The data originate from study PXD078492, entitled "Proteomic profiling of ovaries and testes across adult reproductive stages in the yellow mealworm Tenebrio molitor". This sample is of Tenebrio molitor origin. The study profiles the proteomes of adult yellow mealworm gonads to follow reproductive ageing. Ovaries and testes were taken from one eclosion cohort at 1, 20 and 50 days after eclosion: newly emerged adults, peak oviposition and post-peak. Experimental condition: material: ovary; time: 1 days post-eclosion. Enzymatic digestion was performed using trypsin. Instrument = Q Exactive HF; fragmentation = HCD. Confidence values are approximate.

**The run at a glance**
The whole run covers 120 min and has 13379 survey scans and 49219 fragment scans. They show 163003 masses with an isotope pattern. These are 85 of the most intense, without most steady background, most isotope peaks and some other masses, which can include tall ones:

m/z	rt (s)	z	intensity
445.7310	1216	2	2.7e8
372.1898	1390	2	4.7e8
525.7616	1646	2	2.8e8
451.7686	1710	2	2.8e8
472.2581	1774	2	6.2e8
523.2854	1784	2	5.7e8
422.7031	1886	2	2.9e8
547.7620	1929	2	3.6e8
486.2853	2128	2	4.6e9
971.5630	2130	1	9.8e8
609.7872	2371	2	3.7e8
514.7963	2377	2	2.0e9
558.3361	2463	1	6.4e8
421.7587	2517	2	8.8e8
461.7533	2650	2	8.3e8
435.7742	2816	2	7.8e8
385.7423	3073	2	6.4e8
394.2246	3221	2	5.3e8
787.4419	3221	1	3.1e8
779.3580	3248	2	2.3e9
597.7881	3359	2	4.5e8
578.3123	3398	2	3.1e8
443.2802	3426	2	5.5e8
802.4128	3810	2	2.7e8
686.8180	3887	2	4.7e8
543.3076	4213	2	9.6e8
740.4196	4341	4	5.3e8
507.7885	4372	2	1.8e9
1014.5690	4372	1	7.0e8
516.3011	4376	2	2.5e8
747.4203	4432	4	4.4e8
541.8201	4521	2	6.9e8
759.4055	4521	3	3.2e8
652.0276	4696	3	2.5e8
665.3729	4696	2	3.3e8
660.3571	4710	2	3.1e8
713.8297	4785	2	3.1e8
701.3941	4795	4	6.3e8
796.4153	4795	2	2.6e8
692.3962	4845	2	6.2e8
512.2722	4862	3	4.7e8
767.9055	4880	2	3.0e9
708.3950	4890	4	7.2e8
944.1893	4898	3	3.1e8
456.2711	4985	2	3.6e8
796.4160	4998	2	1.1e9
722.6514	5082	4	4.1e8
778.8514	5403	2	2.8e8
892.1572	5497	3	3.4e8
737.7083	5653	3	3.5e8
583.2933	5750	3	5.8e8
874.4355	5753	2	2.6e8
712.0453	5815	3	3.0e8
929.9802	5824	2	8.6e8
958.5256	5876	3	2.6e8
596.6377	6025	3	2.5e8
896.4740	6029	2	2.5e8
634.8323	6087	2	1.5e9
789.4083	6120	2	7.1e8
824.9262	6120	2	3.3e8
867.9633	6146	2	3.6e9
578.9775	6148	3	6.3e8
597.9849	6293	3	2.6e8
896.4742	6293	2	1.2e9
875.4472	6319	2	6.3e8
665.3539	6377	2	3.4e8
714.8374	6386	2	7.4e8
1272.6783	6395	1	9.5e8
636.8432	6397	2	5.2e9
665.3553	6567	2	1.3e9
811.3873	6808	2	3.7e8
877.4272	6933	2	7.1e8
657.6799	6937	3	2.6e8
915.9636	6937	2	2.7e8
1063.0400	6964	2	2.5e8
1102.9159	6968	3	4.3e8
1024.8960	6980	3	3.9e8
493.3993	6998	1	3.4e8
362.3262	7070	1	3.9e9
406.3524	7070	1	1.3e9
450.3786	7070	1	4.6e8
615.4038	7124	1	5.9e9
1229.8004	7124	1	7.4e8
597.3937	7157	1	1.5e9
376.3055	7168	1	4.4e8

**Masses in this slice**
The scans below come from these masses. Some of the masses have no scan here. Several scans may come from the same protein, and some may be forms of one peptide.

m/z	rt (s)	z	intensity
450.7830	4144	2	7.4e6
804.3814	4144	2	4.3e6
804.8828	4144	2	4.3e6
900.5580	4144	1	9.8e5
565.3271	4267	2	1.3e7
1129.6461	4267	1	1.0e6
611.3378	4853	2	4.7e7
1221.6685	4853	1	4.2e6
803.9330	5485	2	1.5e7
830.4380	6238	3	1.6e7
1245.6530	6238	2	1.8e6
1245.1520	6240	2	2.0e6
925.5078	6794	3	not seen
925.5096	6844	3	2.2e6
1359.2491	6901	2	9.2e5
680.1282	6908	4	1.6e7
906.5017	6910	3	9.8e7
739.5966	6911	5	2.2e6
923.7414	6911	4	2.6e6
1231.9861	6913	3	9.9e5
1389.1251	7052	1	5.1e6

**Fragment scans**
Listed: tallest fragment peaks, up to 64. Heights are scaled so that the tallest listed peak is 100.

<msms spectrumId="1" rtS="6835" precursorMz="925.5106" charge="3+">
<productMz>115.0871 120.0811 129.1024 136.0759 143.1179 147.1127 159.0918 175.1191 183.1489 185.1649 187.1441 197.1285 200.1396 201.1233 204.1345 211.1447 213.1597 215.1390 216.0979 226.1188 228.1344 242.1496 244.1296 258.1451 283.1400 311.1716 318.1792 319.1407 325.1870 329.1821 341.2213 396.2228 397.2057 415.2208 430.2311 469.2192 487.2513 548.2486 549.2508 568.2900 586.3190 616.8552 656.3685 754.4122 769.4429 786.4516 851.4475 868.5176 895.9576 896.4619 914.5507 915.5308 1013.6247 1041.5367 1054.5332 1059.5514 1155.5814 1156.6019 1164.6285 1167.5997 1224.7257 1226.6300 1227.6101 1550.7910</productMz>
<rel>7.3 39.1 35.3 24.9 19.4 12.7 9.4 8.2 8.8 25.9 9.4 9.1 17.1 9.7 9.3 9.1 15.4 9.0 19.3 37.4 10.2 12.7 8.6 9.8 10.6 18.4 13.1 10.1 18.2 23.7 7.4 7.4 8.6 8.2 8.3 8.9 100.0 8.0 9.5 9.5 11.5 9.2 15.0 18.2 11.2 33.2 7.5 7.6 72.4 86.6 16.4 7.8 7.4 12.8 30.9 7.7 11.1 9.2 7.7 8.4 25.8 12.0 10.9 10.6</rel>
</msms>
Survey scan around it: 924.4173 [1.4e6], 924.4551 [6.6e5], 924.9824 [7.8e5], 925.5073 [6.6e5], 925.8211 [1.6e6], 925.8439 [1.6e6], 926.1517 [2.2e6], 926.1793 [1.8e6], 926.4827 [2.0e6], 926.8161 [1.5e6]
Putative IDs:
* VIDSLQLVDKIPQVATPANWVPGE[+57.0215]K [uncertain]
Protein: 1-Cys peroxiredoxin (GEV33_013510, A0A8J6H714), if the peptide is right
Assignments:
m/z 129.10: y1-H2O
m/z 147.11: y1
m/z 159.09: Imm-W
m/z 185.16: a2
m/z 213.16: b2
m/z 244.13: y4++
m/z 283.14: internal PAN
m/z 311.17: internal SLQ-H2O
m/z 325.19: internal PQV
m/z 329.18: internal SLQ
m/z 341.22: internal QLV
m/z 396.22: internal PQVA
m/z 397.21: b4-H2O
m/z 415.22: b4
m/z 469.22: internal PANW
m/z 487.25: y4
m/z 568.29: internal PANWV
m/z 586.32: y5
m/z 656.37: b6
m/z 769.44: b7
m/z 868.52: b8
m/z 1054.53: y9
m/z 1155.58: y10
m/z 1224.73: b11
m/z 1226.63: y11
m/z 1550.79: y14

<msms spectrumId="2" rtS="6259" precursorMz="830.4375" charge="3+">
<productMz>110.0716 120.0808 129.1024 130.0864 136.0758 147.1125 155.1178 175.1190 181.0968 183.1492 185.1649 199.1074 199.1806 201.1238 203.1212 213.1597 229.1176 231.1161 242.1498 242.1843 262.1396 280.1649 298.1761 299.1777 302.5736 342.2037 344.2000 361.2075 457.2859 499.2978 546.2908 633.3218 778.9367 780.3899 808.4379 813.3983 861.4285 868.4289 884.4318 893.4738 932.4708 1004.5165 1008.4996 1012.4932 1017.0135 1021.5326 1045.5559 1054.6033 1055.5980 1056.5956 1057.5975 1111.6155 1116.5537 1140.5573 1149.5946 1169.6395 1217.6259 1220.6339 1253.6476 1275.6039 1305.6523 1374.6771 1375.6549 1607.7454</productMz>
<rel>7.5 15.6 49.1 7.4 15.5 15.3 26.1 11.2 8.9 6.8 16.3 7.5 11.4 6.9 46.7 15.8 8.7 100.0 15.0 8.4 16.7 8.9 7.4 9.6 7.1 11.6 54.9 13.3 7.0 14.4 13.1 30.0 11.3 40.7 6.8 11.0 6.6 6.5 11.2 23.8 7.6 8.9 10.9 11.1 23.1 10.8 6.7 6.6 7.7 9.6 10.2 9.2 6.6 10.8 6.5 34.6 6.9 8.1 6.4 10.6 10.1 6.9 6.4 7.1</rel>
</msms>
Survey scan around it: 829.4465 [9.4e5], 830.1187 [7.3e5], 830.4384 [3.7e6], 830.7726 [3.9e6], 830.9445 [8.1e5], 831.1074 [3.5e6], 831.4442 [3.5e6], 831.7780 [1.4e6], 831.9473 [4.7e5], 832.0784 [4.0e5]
Putative IDs:
* VMILPTVKEEEAQQLFSGQVDK [secure]
Protein: 1-Cys peroxiredoxin (GEV33_013510, A0A8J6H714)
Assignments:
m/z 120.08: Imm-F
m/z 129.10: y1-H2O
m/z 130.09: y1-NH3
m/z 147.11: y1
m/z 181.10: internal PT-H2O
m/z 199.11: internal PT
m/z 201.12: internal TV
m/z 203.12: a2
m/z 231.12: b2
m/z 242.15: internal QL
m/z 262.14: y2
m/z 280.16: internal PTV-H2O
m/z 298.18: internal PTV
m/z 344.20: b3
m/z 361.21: y3
m/z 457.29: b4
m/z 546.29: y5
m/z 633.32: y6
m/z 780.39: y7
m/z 868.43: y15++
m/z 893.47: y8
m/z 1004.52: y9-NH3
m/z 1008.50: y18-NH3++
m/z 1017.01: y18++
m/z 1021.53: y9
m/z 1149.59: y10
m/z 1220.63: y11
m/z 1607.75: y14

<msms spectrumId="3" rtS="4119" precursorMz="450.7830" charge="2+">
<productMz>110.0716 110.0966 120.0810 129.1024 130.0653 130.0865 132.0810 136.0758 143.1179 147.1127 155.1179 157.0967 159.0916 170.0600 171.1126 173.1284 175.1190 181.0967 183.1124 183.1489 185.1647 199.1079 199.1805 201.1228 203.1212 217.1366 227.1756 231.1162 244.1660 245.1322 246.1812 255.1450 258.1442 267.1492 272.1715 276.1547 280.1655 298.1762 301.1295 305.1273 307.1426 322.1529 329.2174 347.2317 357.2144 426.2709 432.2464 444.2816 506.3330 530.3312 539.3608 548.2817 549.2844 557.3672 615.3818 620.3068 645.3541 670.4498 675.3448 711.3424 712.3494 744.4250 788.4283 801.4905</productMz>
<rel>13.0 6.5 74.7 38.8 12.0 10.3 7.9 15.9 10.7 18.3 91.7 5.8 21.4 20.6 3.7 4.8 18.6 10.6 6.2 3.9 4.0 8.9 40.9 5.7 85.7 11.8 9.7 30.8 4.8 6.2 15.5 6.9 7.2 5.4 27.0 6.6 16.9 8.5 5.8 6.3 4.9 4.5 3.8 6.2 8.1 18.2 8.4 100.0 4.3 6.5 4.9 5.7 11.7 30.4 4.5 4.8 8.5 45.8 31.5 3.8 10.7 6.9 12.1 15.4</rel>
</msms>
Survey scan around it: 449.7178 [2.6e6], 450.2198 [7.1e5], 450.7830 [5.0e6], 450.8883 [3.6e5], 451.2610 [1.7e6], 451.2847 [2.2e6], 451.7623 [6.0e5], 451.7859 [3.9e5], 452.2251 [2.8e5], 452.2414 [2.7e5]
Putative IDs:
* VMILPTVK [secure]
Protein: 1-Cys peroxiredoxin (GEV33_013510, A0A8J6H714)
Assignments:
m/z 129.10: y1-H2O
m/z 130.09: y1-NH3
m/z 147.11: y1
m/z 203.12: a2
m/z 231.12: b2
m/z 246.18: y2
m/z 280.17: internal PTV-H2O
m/z 298.18: internal PTV
m/z 329.22: y3-H2O
m/z 347.23: y3
m/z 426.27: y4-H2O
m/z 444.28: y4
m/z 539.36: y5-H2O
m/z 557.37: y5
m/z 670.45: y6
m/z 801.49: y7

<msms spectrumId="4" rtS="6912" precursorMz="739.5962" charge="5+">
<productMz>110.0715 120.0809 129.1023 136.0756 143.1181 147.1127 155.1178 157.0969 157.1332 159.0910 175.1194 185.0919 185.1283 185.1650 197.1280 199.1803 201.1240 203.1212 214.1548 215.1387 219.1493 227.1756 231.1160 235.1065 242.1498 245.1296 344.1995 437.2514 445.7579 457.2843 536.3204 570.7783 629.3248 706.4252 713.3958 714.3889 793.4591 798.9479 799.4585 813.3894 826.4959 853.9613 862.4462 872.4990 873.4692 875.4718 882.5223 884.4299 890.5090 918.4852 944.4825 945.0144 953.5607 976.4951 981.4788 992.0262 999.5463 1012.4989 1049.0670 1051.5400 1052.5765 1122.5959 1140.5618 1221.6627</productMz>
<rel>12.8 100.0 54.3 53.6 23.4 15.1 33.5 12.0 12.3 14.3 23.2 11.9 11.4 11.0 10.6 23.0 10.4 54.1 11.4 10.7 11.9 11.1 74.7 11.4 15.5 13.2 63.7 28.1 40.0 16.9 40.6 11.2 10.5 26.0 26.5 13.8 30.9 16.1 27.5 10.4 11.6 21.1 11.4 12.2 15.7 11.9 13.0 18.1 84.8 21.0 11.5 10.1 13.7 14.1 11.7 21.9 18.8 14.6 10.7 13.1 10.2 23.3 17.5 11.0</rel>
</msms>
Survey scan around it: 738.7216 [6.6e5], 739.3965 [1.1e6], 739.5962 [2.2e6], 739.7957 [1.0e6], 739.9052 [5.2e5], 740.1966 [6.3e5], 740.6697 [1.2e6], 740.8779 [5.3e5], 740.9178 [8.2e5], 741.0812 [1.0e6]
Putative IDs:
* VMILPTVKEEEAQQLFSGQVDKVTMPSGIVYVR picked at isotope +2 [probable]
Protein: 1-Cys peroxiredoxin (GEV33_013510, A0A8J6H714)
Assignments:
m/z 120.08: Imm-F
m/z 136.08: Imm-Y
m/z 157.10: internal PS-CO
m/z 175.12: y1
m/z 185.09: internal PS
m/z 199.18: internal IL-CO
m/z 201.12: internal TV
m/z 203.12: a2
m/z 214.15: internal QL-CO
m/z 227.18: internal IL
m/z 231.12: b2
m/z 235.11: internal FS
m/z 242.15: internal QL
m/z 245.13: internal MI
m/z 344.20: b3
m/z 437.25: y3
m/z 445.76: y8++
m/z 457.28: b4
m/z 536.32: y4
m/z 706.43: y6
m/z 793.46: y7
m/z 872.50: y8-H2O
m/z 890.51: y8
m/z 918.49: y17++
m/z 992.03: y18++
m/z 1122.60: y10
m/z 1221.66: y11

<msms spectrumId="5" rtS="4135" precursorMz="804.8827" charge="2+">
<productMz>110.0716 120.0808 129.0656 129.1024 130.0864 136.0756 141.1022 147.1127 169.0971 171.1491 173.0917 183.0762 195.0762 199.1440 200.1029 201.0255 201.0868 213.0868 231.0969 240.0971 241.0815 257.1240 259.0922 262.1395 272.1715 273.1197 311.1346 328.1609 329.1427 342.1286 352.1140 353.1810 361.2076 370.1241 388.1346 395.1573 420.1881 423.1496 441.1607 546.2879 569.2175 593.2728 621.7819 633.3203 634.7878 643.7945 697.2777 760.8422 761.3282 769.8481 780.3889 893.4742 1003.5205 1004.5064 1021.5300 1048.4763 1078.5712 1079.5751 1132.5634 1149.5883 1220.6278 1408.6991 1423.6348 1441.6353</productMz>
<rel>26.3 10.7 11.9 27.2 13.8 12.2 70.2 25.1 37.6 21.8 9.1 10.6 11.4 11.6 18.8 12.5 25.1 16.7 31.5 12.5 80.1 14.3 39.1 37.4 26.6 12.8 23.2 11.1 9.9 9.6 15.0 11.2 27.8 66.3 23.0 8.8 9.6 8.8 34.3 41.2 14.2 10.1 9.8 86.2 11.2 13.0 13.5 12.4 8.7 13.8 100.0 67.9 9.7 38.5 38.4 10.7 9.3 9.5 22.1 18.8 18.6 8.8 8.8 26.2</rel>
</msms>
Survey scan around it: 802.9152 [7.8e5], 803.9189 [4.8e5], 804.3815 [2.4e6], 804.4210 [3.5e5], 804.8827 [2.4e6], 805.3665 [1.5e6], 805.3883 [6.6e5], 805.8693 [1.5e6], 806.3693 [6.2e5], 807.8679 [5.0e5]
Putative IDs:
* EEEAQQLFSGQVDK picked at isotope +1 [secure]
Protein: 1-Cys peroxiredoxin (GEV33_013510, A0A8J6H714)
Assignments:
m/z 120.08: Imm-F
m/z 129.10: y1-H2O
m/z 130.09: y1-NH3
m/z 147.11: y1
m/z 173.09: internal EA-CO
m/z 183.08: internal EA-H2O
m/z 200.10: internal AQ
m/z 201.09: internal EA
m/z 231.10: a2
m/z 241.08: b2-H2O
m/z 257.12: internal QQ
m/z 259.09: b2
m/z 262.14: y2
m/z 273.12: internal SGQ
m/z 311.13: internal EAQ-H2O
m/z 328.16: internal AQQ
m/z 329.14: internal EAQ
m/z 361.21: y3
m/z 370.12: b3-H2O
m/z 388.13: b3
m/z 420.19: internal FSGQ
m/z 441.16: b4-H2O
m/z 546.29: y5
m/z 569.22: b5-H2O
m/z 633.32: y6
m/z 697.28: b6-H2O
m/z 780.39: y7
m/z 893.47: y8
m/z 1003.52: y9-H2O
m/z 1004.51: y9-NH3
m/z 1021.53: y9
m/z 1132.56: y10-NH3
m/z 1149.59: y10
m/z 1220.63: y11

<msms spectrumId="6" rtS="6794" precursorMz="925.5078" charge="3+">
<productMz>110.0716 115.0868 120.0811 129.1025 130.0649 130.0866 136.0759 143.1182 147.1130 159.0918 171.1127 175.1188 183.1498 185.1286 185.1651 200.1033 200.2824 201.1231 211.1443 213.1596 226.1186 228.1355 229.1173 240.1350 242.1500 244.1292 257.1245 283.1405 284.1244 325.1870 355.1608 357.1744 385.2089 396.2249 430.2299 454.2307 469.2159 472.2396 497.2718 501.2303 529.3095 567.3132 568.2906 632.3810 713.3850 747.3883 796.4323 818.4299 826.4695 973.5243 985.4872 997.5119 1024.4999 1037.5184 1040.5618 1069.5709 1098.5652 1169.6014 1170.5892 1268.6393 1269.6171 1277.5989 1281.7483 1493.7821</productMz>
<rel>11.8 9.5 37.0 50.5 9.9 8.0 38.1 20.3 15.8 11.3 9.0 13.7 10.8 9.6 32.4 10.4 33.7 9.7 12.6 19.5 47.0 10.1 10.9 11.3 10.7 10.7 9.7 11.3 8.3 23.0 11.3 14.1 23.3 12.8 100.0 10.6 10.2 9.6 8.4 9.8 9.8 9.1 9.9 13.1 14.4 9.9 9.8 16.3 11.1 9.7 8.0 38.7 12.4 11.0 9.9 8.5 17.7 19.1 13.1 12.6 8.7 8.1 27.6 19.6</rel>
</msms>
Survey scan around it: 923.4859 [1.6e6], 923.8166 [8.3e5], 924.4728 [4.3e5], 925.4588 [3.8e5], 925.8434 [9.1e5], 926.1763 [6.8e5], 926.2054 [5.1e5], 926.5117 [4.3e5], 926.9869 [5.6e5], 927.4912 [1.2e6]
Putative IDs:
* VID[+57.0215]SLQLVDKIPQVATPANWVPGEK [uncertain]
* [+57.0215]-VIDSLQLVDKIPQVATPANWVPGEK [outside chance]
Protein: 1-Cys peroxiredoxin (GEV33_013510, A0A8J6H714)
Assignments, assuming the first:
m/z 129.10: y1-H2O
m/z 130.09: y1-NH3
m/z 143.12: internal VA-CO
m/z 147.11: y1
m/z 159.09: Imm-W
m/z 171.11: internal VA
m/z 183.15: internal IP-CO
m/z 185.17: a2
m/z 201.12: internal SL
m/z 211.14: internal IP
m/z 213.16: b2
m/z 226.12: internal PQ
m/z 228.14: internal QV
m/z 242.15: internal LQ
m/z 244.13: internal DK
m/z 283.14: internal PAN
m/z 284.12: internal PGE
m/z 325.19: internal PQV
m/z 385.21: b3
m/z 396.22: internal PQVA
m/z 430.23: y4
m/z 454.23: b4-H2O
m/z 472.24: b4
m/z 497.27: internal PQVAT
m/z 501.23: internal D[+57.0215]SLQ
m/z 567.31: b5-H2O
m/z 568.29: internal PANWV
m/z 632.38: b11-H2O++
m/z 713.39: b6
m/z 747.39: y14++
m/z 826.47: b7
m/z 997.51: y9
m/z 1040.56: b9
m/z 1098.57: y10
m/z 1169.60: y11
m/z 1281.75: b11
m/z 1493.78: y14

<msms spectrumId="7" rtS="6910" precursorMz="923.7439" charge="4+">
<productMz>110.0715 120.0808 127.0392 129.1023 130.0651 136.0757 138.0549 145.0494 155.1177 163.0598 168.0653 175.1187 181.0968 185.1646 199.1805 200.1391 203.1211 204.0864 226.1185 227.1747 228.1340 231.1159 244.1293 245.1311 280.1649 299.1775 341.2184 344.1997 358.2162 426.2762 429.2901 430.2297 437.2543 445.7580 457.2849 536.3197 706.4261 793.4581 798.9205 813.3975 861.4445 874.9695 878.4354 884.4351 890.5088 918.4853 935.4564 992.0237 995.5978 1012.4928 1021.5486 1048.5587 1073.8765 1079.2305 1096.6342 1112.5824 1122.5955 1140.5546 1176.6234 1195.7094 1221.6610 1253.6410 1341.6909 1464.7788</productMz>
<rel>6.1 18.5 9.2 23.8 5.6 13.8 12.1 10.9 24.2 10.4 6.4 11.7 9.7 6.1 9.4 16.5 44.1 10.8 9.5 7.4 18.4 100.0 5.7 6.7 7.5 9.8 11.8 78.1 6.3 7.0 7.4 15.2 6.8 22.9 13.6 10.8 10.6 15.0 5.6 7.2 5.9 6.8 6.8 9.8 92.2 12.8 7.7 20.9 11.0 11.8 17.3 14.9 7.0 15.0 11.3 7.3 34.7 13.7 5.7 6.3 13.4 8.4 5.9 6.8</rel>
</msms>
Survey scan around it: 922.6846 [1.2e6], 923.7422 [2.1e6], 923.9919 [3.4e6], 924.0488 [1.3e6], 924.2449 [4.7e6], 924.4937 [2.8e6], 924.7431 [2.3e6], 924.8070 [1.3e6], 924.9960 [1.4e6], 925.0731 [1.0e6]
Relative to scan 2, this peptide measures about 1202.66 Da heavier. The peaks in common include that scan's b2, b3 and b4. Moved by the same mass: scan 2's y2 to 1464.78 (y13 here).
Putative IDs:
* VMILPTVKEEEAQQLFSGQVDKVTMPSGIVYVR [secure]
Protein: 1-Cys peroxiredoxin (GEV33_013510, A0A8J6H714)
Assignments:
m/z 120.08: Imm-F
m/z 136.08: Imm-Y
m/z 175.12: y1
m/z 199.18: internal IL-CO
m/z 200.14: internal QV-CO
m/z 203.12: a2
m/z 227.17: internal IL
m/z 228.13: internal QV
m/z 231.12: b2
m/z 244.13: internal DK
m/z 245.13: internal MI
m/z 344.20: b3
m/z 358.22: internal MIL
m/z 429.29: a4
m/z 437.25: y3
m/z 445.76: y8++
m/z 457.28: b4
m/z 536.32: y4
m/z 706.43: y6
m/z 793.46: y7
m/z 798.92: b14++
m/z 874.97: y16++
m/z 890.51: y8
m/z 918.49: y17++
m/z 992.02: y18++
m/z 1021.55: y9
m/z 1048.56: y19++
m/z 1079.23: y29+++
m/z 1112.58: y20++
m/z 1122.60: y10
m/z 1176.62: y21++
m/z 1221.66: y11
m/z 1464.78: y13

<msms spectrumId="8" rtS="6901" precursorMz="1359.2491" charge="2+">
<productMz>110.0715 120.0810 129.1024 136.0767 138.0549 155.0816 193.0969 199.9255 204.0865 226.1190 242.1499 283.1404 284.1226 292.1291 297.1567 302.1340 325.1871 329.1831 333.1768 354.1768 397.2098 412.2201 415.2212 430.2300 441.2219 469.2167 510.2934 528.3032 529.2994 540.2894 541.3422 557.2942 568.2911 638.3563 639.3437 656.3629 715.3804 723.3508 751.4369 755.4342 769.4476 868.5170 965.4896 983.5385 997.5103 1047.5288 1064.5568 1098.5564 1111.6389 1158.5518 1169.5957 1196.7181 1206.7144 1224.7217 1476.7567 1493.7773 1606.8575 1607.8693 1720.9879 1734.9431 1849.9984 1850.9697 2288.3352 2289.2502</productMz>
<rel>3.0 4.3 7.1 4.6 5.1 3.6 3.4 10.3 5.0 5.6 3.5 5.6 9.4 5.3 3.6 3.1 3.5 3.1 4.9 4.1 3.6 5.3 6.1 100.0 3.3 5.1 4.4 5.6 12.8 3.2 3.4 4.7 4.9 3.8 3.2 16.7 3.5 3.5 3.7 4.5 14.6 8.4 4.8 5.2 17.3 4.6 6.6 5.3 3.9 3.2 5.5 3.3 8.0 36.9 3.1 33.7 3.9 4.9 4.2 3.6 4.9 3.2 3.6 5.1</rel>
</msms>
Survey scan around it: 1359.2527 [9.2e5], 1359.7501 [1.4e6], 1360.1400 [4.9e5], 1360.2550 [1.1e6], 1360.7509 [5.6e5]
Putative IDs:
* VIDSLQLVDKIPQVATPANWVPGEK [secure]
Protein: 1-Cys peroxiredoxin (GEV33_013510, A0A8J6H714)
Assignments:
m/z 129.10: y1-H2O
m/z 155.08: internal PG
m/z 226.12: internal PQ
m/z 242.15: internal LQ
m/z 283.14: internal PAN
m/z 284.12: internal PGE
m/z 325.19: internal PQV
m/z 329.18: internal SLQ
m/z 333.18: y3
m/z 397.21: b4-H2O
m/z 412.22: y4-H2O
m/z 415.22: b4
m/z 430.23: y4
m/z 469.22: internal PANW
m/z 510.29: b5-H2O
m/z 528.30: b5
m/z 529.30: y5
m/z 568.29: internal PANWV
m/z 638.36: b6-H2O
m/z 656.36: b6
m/z 715.38: y6
m/z 751.44: b7-H2O
m/z 769.45: b7
m/z 868.52: b8
m/z 983.54: b9
m/z 997.51: y9
m/z 1098.56: y10
m/z 1111.64: b10
m/z 1169.60: y11
m/z 1206.71: b11-H2O
m/z 1224.72: b11
m/z 1476.76: y14-NH3
m/z 1493.78: y14
m/z 1606.86: y15
m/z 1607.87: y15 M+1
m/z 1720.99: b16
m/z 1734.94: y16
m/z 1850.00: y17

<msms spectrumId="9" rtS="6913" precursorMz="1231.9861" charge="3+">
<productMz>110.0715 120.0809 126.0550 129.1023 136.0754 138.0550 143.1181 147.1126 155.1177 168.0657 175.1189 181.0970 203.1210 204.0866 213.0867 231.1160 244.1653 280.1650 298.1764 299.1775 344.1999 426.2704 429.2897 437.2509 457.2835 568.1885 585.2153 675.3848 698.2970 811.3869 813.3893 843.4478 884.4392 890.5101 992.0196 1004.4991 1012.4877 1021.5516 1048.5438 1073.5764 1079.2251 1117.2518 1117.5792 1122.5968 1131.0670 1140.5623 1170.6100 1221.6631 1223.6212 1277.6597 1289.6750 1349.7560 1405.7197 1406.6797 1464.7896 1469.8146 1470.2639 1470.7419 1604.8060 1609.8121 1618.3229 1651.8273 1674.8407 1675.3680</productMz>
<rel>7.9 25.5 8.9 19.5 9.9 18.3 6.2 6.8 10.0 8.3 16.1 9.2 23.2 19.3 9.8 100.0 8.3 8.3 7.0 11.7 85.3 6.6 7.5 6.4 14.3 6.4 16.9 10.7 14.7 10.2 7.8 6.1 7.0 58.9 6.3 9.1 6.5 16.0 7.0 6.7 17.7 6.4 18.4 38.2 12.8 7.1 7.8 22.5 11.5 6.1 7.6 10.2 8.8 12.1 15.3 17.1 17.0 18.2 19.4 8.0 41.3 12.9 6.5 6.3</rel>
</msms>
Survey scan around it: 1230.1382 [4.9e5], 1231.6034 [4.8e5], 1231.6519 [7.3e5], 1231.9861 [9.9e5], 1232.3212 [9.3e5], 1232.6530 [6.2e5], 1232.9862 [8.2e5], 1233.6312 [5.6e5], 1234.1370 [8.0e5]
Putative IDs:
* VMILPTVKEEEAQQLFSGQVDKVTMPSGIVYVR picked at isotope +2 [probable]
Protein: 1-Cys peroxiredoxin (GEV33_013510, A0A8J6H714)
Assignments:
m/z 120.08: Imm-F
m/z 136.08: Imm-Y
m/z 175.12: y1
m/z 203.12: a2
m/z 231.12: b2
m/z 280.17: internal PTV-H2O
m/z 298.18: internal PTV
m/z 344.20: b3
m/z 426.27: internal PTVK
m/z 429.29: a4
m/z 437.25: y3
m/z 457.28: b4
m/z 675.38: y12++
m/z 890.51: y8
m/z 992.02: y18++
m/z 1021.55: y9
m/z 1122.60: y10
m/z 1221.66: y11
m/z 1349.76: y12
m/z 1464.79: y13
m/z 1609.81: y29-NH3++
m/z 1618.32: y29++

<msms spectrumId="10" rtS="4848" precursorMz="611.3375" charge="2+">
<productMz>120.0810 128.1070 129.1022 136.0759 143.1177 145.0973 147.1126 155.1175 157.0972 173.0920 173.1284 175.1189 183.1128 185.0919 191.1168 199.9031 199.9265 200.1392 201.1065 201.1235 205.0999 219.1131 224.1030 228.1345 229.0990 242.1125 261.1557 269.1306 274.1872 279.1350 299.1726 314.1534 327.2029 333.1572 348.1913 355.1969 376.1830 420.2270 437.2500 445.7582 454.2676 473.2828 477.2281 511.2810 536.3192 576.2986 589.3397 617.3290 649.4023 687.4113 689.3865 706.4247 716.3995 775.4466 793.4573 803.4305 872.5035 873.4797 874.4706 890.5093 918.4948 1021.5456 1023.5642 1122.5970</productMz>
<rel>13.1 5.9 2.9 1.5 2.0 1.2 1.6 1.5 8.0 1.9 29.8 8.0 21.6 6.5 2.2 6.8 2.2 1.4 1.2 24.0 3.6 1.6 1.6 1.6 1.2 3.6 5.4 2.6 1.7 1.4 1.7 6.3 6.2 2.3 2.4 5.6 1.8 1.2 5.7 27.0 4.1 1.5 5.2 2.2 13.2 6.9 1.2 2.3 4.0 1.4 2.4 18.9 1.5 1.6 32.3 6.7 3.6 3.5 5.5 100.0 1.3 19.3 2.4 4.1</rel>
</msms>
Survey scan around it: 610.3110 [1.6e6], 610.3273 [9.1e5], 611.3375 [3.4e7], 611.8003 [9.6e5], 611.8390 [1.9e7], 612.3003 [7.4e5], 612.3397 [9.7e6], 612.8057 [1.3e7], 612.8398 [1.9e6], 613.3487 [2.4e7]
Against scan 7, the neutral mass is about 2470.29 Da lighter. Shared peaks include that scan's y3, y4, y6, y7, y8, y8++, y9 and y10.
Putative IDs:
* VTMPSGIVYVR [secure]
Protein: 1-Cys peroxiredoxin (GEV33_013510, A0A8J6H714)
Assignments:
m/z 136.08: Imm-Y
m/z 157.10: internal PS-CO
m/z 173.13: a2
m/z 175.12: y1
m/z 183.11: b2-H2O
m/z 185.09: internal PS
m/z 201.11: internal MP-CO
m/z 201.12: b2
m/z 224.10: internal PSG-H2O
m/z 229.10: internal MP
m/z 242.11: internal PSG
m/z 274.19: y2
m/z 314.15: b3-H2O
m/z 355.20: internal PSGI
m/z 420.23: y3-NH3
m/z 437.25: y3
m/z 445.76: y8++
m/z 454.27: internal PSGIV
m/z 511.28: y9++
m/z 536.32: y4
m/z 617.33: internal PSGIVY
m/z 649.40: y5
m/z 706.42: y6
m/z 775.45: y7-H2O
m/z 793.46: y7
m/z 872.50: y8-H2O
m/z 873.48: y8-NH3
m/z 890.51: y8
m/z 1021.55: y9
m/z 1122.60: y10

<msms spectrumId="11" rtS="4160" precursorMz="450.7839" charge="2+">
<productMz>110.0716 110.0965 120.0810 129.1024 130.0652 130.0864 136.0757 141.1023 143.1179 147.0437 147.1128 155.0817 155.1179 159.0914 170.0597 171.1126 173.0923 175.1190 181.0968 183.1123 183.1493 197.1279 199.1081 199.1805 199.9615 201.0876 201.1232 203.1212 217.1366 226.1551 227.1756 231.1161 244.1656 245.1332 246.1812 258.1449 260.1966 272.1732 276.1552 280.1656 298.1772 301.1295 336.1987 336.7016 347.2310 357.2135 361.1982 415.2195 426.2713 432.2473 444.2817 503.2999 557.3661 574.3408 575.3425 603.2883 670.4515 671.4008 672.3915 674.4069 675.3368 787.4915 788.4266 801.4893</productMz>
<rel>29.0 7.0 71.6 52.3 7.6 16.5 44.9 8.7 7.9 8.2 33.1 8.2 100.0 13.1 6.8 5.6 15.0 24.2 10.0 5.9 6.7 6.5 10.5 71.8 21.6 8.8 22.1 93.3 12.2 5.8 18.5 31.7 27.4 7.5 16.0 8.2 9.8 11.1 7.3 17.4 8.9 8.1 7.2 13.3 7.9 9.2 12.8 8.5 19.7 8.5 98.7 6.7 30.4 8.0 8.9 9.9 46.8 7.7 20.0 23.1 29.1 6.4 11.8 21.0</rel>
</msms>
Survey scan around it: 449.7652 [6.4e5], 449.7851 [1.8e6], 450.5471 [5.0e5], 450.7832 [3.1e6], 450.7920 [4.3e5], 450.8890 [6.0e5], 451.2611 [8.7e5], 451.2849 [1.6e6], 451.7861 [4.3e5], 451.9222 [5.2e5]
Same precursor as scan 3. The peaks in common include scan 3's b2, y1, y2, y3, y4, y5, y6 and y7.
Putative IDs:
* VMILPTVK [secure]
Protein: 1-Cys peroxiredoxin (GEV33_013510, A0A8J6H714)
Assignments:
m/z 129.10: y1-H2O
m/z 130.09: y1-NH3
m/z 147.11: y1
m/z 203.12: a2
m/z 231.12: b2
m/z 246.18: y2
m/z 280.17: internal PTV-H2O
m/z 298.18: internal PTV
m/z 347.23: y3
m/z 426.27: y4-H2O
m/z 444.28: y4
m/z 557.37: y5
m/z 670.45: y6
m/z 801.49: y7

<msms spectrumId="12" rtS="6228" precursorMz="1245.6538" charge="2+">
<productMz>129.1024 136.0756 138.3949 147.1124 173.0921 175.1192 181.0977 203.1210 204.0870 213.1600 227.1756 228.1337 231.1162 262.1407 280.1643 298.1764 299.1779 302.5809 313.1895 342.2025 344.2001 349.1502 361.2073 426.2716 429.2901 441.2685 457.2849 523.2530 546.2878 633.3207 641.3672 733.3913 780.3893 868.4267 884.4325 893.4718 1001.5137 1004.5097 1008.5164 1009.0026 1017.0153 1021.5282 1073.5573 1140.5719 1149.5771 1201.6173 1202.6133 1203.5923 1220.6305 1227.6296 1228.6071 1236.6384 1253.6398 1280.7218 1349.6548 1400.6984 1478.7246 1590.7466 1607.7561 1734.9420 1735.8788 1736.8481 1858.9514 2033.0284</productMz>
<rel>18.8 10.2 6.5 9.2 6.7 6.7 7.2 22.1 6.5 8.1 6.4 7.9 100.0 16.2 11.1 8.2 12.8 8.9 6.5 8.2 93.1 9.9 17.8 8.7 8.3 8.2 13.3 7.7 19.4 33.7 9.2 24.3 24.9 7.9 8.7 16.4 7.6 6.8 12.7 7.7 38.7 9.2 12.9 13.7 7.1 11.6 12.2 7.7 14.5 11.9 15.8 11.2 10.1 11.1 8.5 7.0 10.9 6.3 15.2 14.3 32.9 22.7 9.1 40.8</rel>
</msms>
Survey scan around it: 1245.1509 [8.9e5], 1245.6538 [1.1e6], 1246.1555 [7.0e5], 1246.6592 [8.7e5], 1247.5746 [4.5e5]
Putative IDs:
* VMILPTVKEEEAQQLFSGQVDK picked at isotope +1 [secure]
Protein: 1-Cys peroxiredoxin (GEV33_013510, A0A8J6H714)
Assignments:
m/z 129.10: y1-H2O
m/z 147.11: y1
m/z 203.12: a2
m/z 227.18: internal IL
m/z 228.13: internal QV
m/z 231.12: b2
m/z 262.14: y2
m/z 280.16: internal PTV-H2O
m/z 298.18: internal PTV
m/z 344.20: b3
m/z 361.21: y3
m/z 426.27: internal PTVK
m/z 429.29: a4
m/z 457.28: b4
m/z 546.29: y5
m/z 633.32: y6
m/z 780.39: y7
m/z 868.43: y15++
m/z 893.47: y8
m/z 1004.51: y9-NH3
m/z 1017.02: y18++
m/z 1021.53: y9
m/z 1073.56: y19++
m/z 1149.58: y10
m/z 1202.61: y11-H2O
m/z 1203.59: y11-NH3
m/z 1220.63: y11
m/z 1236.64: p-NH3++
m/z 1349.65: y12
m/z 1478.72: y13
m/z 1590.75: y14-NH3
m/z 1607.76: y14
m/z 2033.03: y18

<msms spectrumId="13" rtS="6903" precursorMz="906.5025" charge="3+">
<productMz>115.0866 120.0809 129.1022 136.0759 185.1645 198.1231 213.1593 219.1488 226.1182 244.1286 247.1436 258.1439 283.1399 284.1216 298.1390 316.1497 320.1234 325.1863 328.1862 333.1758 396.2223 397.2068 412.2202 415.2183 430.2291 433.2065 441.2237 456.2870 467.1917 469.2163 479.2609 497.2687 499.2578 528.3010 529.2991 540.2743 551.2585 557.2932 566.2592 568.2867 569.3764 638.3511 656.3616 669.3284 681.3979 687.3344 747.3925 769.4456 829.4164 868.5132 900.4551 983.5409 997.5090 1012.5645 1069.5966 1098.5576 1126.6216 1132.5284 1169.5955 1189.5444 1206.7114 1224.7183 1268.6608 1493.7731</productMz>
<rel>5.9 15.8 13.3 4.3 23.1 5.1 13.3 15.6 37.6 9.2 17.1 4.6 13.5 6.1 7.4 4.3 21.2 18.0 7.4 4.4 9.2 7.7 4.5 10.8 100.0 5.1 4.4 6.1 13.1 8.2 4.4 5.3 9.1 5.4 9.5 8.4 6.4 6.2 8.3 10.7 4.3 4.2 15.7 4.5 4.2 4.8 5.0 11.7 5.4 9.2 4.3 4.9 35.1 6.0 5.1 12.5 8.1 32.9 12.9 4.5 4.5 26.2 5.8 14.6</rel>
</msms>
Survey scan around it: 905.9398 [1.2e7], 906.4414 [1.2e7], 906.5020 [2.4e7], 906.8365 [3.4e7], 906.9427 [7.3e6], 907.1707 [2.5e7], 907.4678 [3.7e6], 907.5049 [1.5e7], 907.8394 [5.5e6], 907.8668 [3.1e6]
Same neutral mass as scan 8, in a different charge state and at about the same time. Recurring here: that scan's b11, y3, y4, y5, y9, y10, y11 and y14.
Putative IDs:
* VIDSLQLVDKIPQVATPANWVPGEK [secure]
Protein: 1-Cys peroxiredoxin (GEV33_013510, A0A8J6H714)
Assignments:
m/z 129.10: y1-H2O
m/z 185.16: a2
m/z 198.12: internal PQ-CO
m/z 213.16: b2
m/z 226.12: internal PQ
m/z 244.13: internal DK
m/z 258.14: y2-H2O
m/z 283.14: internal PAN
m/z 284.12: internal PGE
m/z 316.15: y3-NH3
m/z 325.19: internal PQV
m/z 328.19: b3
m/z 333.18: y3
m/z 396.22: internal PQVA
m/z 397.21: b4-H2O
m/z 412.22: y4-H2O
m/z 415.22: b4
m/z 430.23: y4
m/z 469.22: internal PANW
m/z 497.27: internal PQVAT
m/z 499.26: y9++
m/z 528.30: b5
m/z 529.30: y5
m/z 568.29: internal PANWV
m/z 638.35: b6-H2O
m/z 656.36: b6
m/z 747.39: y14++
m/z 769.45: b7
m/z 829.42: y7
m/z 868.51: b8
m/z 900.46: y8
m/z 983.54: b9
m/z 997.51: y9
m/z 1098.56: y10
m/z 1169.60: y11
m/z 1206.71: b11-H2O
m/z 1224.72: b11
m/z 1268.66: y12
m/z 1493.77: y14

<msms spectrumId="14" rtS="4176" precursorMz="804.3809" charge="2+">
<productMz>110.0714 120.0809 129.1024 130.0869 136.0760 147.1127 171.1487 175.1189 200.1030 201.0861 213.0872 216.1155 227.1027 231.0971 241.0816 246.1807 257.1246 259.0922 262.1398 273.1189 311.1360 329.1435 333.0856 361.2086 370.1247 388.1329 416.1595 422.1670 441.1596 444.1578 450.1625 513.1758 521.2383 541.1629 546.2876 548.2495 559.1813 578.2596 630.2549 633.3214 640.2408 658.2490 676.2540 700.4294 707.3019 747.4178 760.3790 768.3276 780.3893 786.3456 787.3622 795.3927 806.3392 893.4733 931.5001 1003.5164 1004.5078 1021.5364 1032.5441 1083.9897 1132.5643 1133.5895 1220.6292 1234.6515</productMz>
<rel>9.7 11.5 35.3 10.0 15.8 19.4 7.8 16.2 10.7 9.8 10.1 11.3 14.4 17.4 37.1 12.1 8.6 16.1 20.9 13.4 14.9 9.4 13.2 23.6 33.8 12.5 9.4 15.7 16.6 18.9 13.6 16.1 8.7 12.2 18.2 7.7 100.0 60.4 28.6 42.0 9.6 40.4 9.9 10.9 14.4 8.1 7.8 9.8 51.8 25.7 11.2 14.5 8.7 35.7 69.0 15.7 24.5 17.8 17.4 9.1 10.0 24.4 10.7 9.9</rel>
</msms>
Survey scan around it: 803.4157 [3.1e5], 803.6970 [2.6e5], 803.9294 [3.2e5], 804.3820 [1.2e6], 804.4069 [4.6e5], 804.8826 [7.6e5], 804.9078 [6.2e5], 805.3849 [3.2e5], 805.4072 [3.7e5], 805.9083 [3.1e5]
Relative to scan 2, this peptide measures about 881.54 Da lighter. Recurring here: that scan's y2, y3, y5, y6, y7, y8, y9 and y11.
Putative IDs:
* EEEAQQLFSGQVDK [secure]
Protein: 1-Cys peroxiredoxin (GEV33_013510, A0A8J6H714)
Assignments:
m/z 120.08: Imm-F
m/z 129.10: y1-H2O
m/z 130.09: y1-NH3
m/z 147.11: y1
m/z 231.10: a2
m/z 241.08: b2-H2O
m/z 259.09: b2
m/z 262.14: y2
m/z 273.12: internal SGQ
m/z 311.14: internal EAQ-H2O
m/z 329.14: internal EAQ
m/z 361.21: y3
m/z 370.12: b3-H2O
m/z 388.13: b3
m/z 441.16: b4-H2O
m/z 546.29: y5
m/z 633.32: y6
m/z 780.39: y7
m/z 893.47: y8
m/z 1003.52: y9-H2O
m/z 1004.51: y9-NH3
m/z 1021.54: y9
m/z 1132.56: y10-NH3
m/z 1220.63: y11

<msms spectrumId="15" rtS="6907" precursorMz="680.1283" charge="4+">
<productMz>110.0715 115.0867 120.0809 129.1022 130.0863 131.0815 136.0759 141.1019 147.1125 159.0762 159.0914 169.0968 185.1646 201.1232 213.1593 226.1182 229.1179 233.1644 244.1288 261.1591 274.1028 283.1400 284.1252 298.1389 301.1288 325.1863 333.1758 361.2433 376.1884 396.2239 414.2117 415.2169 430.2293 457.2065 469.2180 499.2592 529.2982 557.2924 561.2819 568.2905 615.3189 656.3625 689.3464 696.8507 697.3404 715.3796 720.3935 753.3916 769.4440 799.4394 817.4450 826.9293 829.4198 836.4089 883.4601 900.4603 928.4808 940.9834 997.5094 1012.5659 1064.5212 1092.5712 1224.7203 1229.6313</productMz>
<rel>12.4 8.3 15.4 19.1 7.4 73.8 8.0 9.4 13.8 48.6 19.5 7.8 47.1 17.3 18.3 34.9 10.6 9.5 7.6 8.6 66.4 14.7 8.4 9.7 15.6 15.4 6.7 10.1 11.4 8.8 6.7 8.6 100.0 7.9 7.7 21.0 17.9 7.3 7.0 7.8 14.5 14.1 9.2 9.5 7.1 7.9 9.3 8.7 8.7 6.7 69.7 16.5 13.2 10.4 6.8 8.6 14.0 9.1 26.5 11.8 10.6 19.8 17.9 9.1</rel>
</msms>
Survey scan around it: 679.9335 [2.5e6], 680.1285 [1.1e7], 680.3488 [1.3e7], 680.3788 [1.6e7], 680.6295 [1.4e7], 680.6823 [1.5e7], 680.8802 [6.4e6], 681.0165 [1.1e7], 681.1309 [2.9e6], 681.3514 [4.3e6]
Same neutral mass as scan 8, in a different charge state and at about the same time. Shared peaks include that scan's b6, b7, b11, y3, y4, y5, y6 and y9.
Putative IDs:
* VIDSLQLVDKIPQVATPANWVPGEK [secure]
Protein: 1-Cys peroxiredoxin (GEV33_013510, A0A8J6H714)
Assignments:
m/z 129.10: y1-H2O
m/z 130.09: y1-NH3
m/z 147.11: y1
m/z 159.09: Imm-W
m/z 185.16: a2
m/z 213.16: b2
m/z 283.14: internal PAN
m/z 284.13: internal PGE
m/z 325.19: internal PQV
m/z 333.18: y3
m/z 396.22: internal PQVA
m/z 415.22: b4
m/z 430.23: y4
m/z 469.22: internal PANW
m/z 499.26: y9++
m/z 529.30: y5
m/z 568.29: internal PANWV
m/z 656.36: b6
m/z 715.38: y6
m/z 769.44: b7
m/z 829.42: y7
m/z 900.46: y8
m/z 997.51: y9
m/z 1224.72: b11

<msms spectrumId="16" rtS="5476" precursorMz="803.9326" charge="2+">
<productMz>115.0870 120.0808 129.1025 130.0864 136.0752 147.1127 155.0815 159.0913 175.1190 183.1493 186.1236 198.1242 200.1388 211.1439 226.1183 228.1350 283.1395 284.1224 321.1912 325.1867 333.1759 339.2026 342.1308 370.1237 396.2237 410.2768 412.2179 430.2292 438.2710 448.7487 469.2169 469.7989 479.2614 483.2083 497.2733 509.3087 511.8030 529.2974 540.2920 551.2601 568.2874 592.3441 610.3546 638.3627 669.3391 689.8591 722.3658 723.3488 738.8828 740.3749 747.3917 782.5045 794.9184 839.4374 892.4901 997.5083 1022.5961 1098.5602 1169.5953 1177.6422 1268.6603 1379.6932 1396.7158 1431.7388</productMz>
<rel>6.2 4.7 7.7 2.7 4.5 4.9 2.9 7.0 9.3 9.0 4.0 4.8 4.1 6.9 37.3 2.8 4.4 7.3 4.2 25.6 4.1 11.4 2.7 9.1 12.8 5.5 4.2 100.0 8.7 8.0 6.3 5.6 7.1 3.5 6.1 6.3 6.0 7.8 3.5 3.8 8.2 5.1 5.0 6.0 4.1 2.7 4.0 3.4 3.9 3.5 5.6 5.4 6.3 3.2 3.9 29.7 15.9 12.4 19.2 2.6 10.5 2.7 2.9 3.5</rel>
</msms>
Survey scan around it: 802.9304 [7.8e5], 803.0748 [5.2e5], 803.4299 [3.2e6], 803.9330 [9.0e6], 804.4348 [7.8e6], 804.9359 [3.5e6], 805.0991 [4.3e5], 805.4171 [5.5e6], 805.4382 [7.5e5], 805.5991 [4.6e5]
Compared with scan 8, this peptide measures about 1110.63 Da lighter. Recurring here: that scan's y3, y4, y5, y9, y10 and y11. Moved by the same mass: that scan's b16 to 610.35 (b6 here).
Putative IDs:
* IPQVATPANWVPGEK [secure]
Protein: 1-Cys peroxiredoxin (GEV33_013510, A0A8J6H714)
Assignments:
m/z 129.10: y1-H2O
m/z 130.09: y1-NH3
m/z 147.11: y1
m/z 155.08: internal PG
m/z 159.09: Imm-W
m/z 183.15: a2
m/z 198.12: internal PQ-CO
m/z 200.14: internal QV-CO
m/z 211.14: b2
m/z 226.12: internal PQ
m/z 228.14: internal QV
m/z 283.14: internal PAN
m/z 284.12: internal PGE
m/z 321.19: b3-H2O
m/z 325.19: internal PQV
m/z 333.18: y3
m/z 339.20: b3
m/z 396.22: internal PQVA
m/z 410.28: a4
m/z 412.22: y4-H2O
m/z 430.23: y4
m/z 438.27: b4
m/z 469.22: internal PANW
m/z 497.27: internal PQVAT
m/z 509.31: b5
m/z 529.30: y5
m/z 568.29: internal PANWV
m/z 592.34: b6-H2O
m/z 610.35: b6
m/z 689.86: y13-H2O++
m/z 738.88: y14-NH3++
m/z 747.39: y14++
m/z 892.49: b9
m/z 997.51: y9
m/z 1098.56: y10
m/z 1169.60: y11
m/z 1177.64: b11
m/z 1268.66: y12
m/z 1379.69: y13-NH3
m/z 1396.72: y13

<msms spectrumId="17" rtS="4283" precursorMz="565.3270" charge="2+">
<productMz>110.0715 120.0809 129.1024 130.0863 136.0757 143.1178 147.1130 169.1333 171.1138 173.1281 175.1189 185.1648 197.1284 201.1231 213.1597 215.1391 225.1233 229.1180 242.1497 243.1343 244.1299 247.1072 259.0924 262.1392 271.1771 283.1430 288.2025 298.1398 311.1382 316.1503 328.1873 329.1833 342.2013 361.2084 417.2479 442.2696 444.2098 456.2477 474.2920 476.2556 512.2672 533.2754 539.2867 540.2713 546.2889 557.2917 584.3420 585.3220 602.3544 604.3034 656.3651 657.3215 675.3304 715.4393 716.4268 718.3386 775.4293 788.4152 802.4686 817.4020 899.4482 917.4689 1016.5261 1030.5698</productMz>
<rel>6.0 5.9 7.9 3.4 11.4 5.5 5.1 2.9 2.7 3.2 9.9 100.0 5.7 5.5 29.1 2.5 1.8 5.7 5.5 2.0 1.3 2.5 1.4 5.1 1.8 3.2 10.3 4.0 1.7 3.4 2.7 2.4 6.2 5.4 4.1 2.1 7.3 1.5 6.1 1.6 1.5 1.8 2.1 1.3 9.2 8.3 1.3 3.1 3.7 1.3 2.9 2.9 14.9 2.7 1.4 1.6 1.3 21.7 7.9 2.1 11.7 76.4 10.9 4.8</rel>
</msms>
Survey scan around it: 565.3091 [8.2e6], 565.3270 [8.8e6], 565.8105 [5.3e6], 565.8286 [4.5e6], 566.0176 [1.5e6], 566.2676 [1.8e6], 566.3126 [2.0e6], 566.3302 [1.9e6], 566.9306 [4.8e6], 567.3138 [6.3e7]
Against scan 15, this peptide measures about 1587.84 Da lighter. Shared peaks include scan 15's b2, b6 and y1.
Putative IDs:
* VIDSLQLVDK [secure]
Protein: 1-Cys peroxiredoxin (GEV33_013510, A0A8J6H714)
Assignments:
m/z 129.10: y1-H2O
m/z 130.09: y1-NH3
m/z 147.11: y1
m/z 185.16: a2
m/z 213.16: b2
m/z 244.13: y2-H2O
m/z 262.14: y2
m/z 298.14: internal IDS-H2O
m/z 316.15: internal IDS
m/z 328.19: b3
m/z 329.18: internal SLQ
m/z 361.21: y3
m/z 442.27: internal SLQL
m/z 444.21: internal DSLQ
m/z 456.25: internal QLVD
m/z 474.29: y4
m/z 584.34: y5-H2O
m/z 585.32: y5-NH3
m/z 602.35: y5
m/z 656.37: b6
m/z 715.44: y6
m/z 802.47: y7
m/z 1030.57: y9

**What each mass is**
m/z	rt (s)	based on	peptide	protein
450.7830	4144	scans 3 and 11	VMILPTVK	1-Cys peroxiredoxin (A0A8J6H714)
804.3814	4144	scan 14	EEEAQQLFSGQVDK	1-Cys peroxiredoxin (A0A8J6H714)
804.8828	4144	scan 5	EEEAQQLFSGQVDK picked at isotope +1	1-Cys peroxiredoxin (A0A8J6H714)
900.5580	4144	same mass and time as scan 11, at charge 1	VMILPTVK	1-Cys peroxiredoxin (A0A8J6H714)
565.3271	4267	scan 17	VIDSLQLVDK	1-Cys peroxiredoxin (A0A8J6H714)
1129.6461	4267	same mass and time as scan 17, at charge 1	VIDSLQLVDK	1-Cys peroxiredoxin (A0A8J6H714)
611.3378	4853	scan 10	VTMPSGIVYVR	1-Cys peroxiredoxin (A0A8J6H714)
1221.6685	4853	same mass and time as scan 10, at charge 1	VTMPSGIVYVR	1-Cys peroxiredoxin (A0A8J6H714)
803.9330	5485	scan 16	IPQVATPANWVPGEK	1-Cys peroxiredoxin (A0A8J6H714)
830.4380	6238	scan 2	VMILPTVKEEEAQQLFSGQVDK	1-Cys peroxiredoxin (A0A8J6H714)
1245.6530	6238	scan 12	VMILPTVKEEEAQQLFSGQVDK picked at isotope +1	1-Cys peroxiredoxin (A0A8J6H714)
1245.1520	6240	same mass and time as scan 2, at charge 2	VMILPTVKEEEAQQLFSGQVDK	1-Cys peroxiredoxin (A0A8J6H714)
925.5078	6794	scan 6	VID[+57.0215]SLQLVDKIPQVATPANWVPGEK (site uncertain)	1-Cys peroxiredoxin (A0A8J6H714)
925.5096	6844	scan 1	VIDSLQLVDKIPQVATPANWVPGE[+57.0215]K (uncertain)	1-Cys peroxiredoxin (A0A8J6H714), if the peptide is right
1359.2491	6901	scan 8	VIDSLQLVDKIPQVATPANWVPGEK	1-Cys peroxiredoxin (A0A8J6H714)
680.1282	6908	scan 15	VIDSLQLVDKIPQVATPANWVPGEK	1-Cys peroxiredoxin (A0A8J6H714)
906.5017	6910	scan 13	VIDSLQLVDKIPQVATPANWVPGEK	1-Cys peroxiredoxin (A0A8J6H714)
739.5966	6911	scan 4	VMILPTVKEEEAQQLFSGQVDKVTMPSGIVYVR picked at isotope +2	1-Cys peroxiredoxin (A0A8J6H714)
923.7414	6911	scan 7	VMILPTVKEEEAQQLFSGQVDKVTMPSGIVYVR	1-Cys peroxiredoxin (A0A8J6H714)
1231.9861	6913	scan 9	VMILPTVKEEEAQQLFSGQVDKVTMPSGIVYVR picked at isotope +2	1-Cys peroxiredoxin (A0A8J6H714)
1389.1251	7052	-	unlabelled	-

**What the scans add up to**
- Scans 2, 3, 4, 5, 6, 7, 8, 9, 10, 11, 12, 13, 14, 15, 16 and 17: 8 peptides of 1-Cys peroxiredoxin (GEV33_013510, A0A8J6H714). These scans cover residues 160-217 of its 224 residues. Scan 1 may belong here too.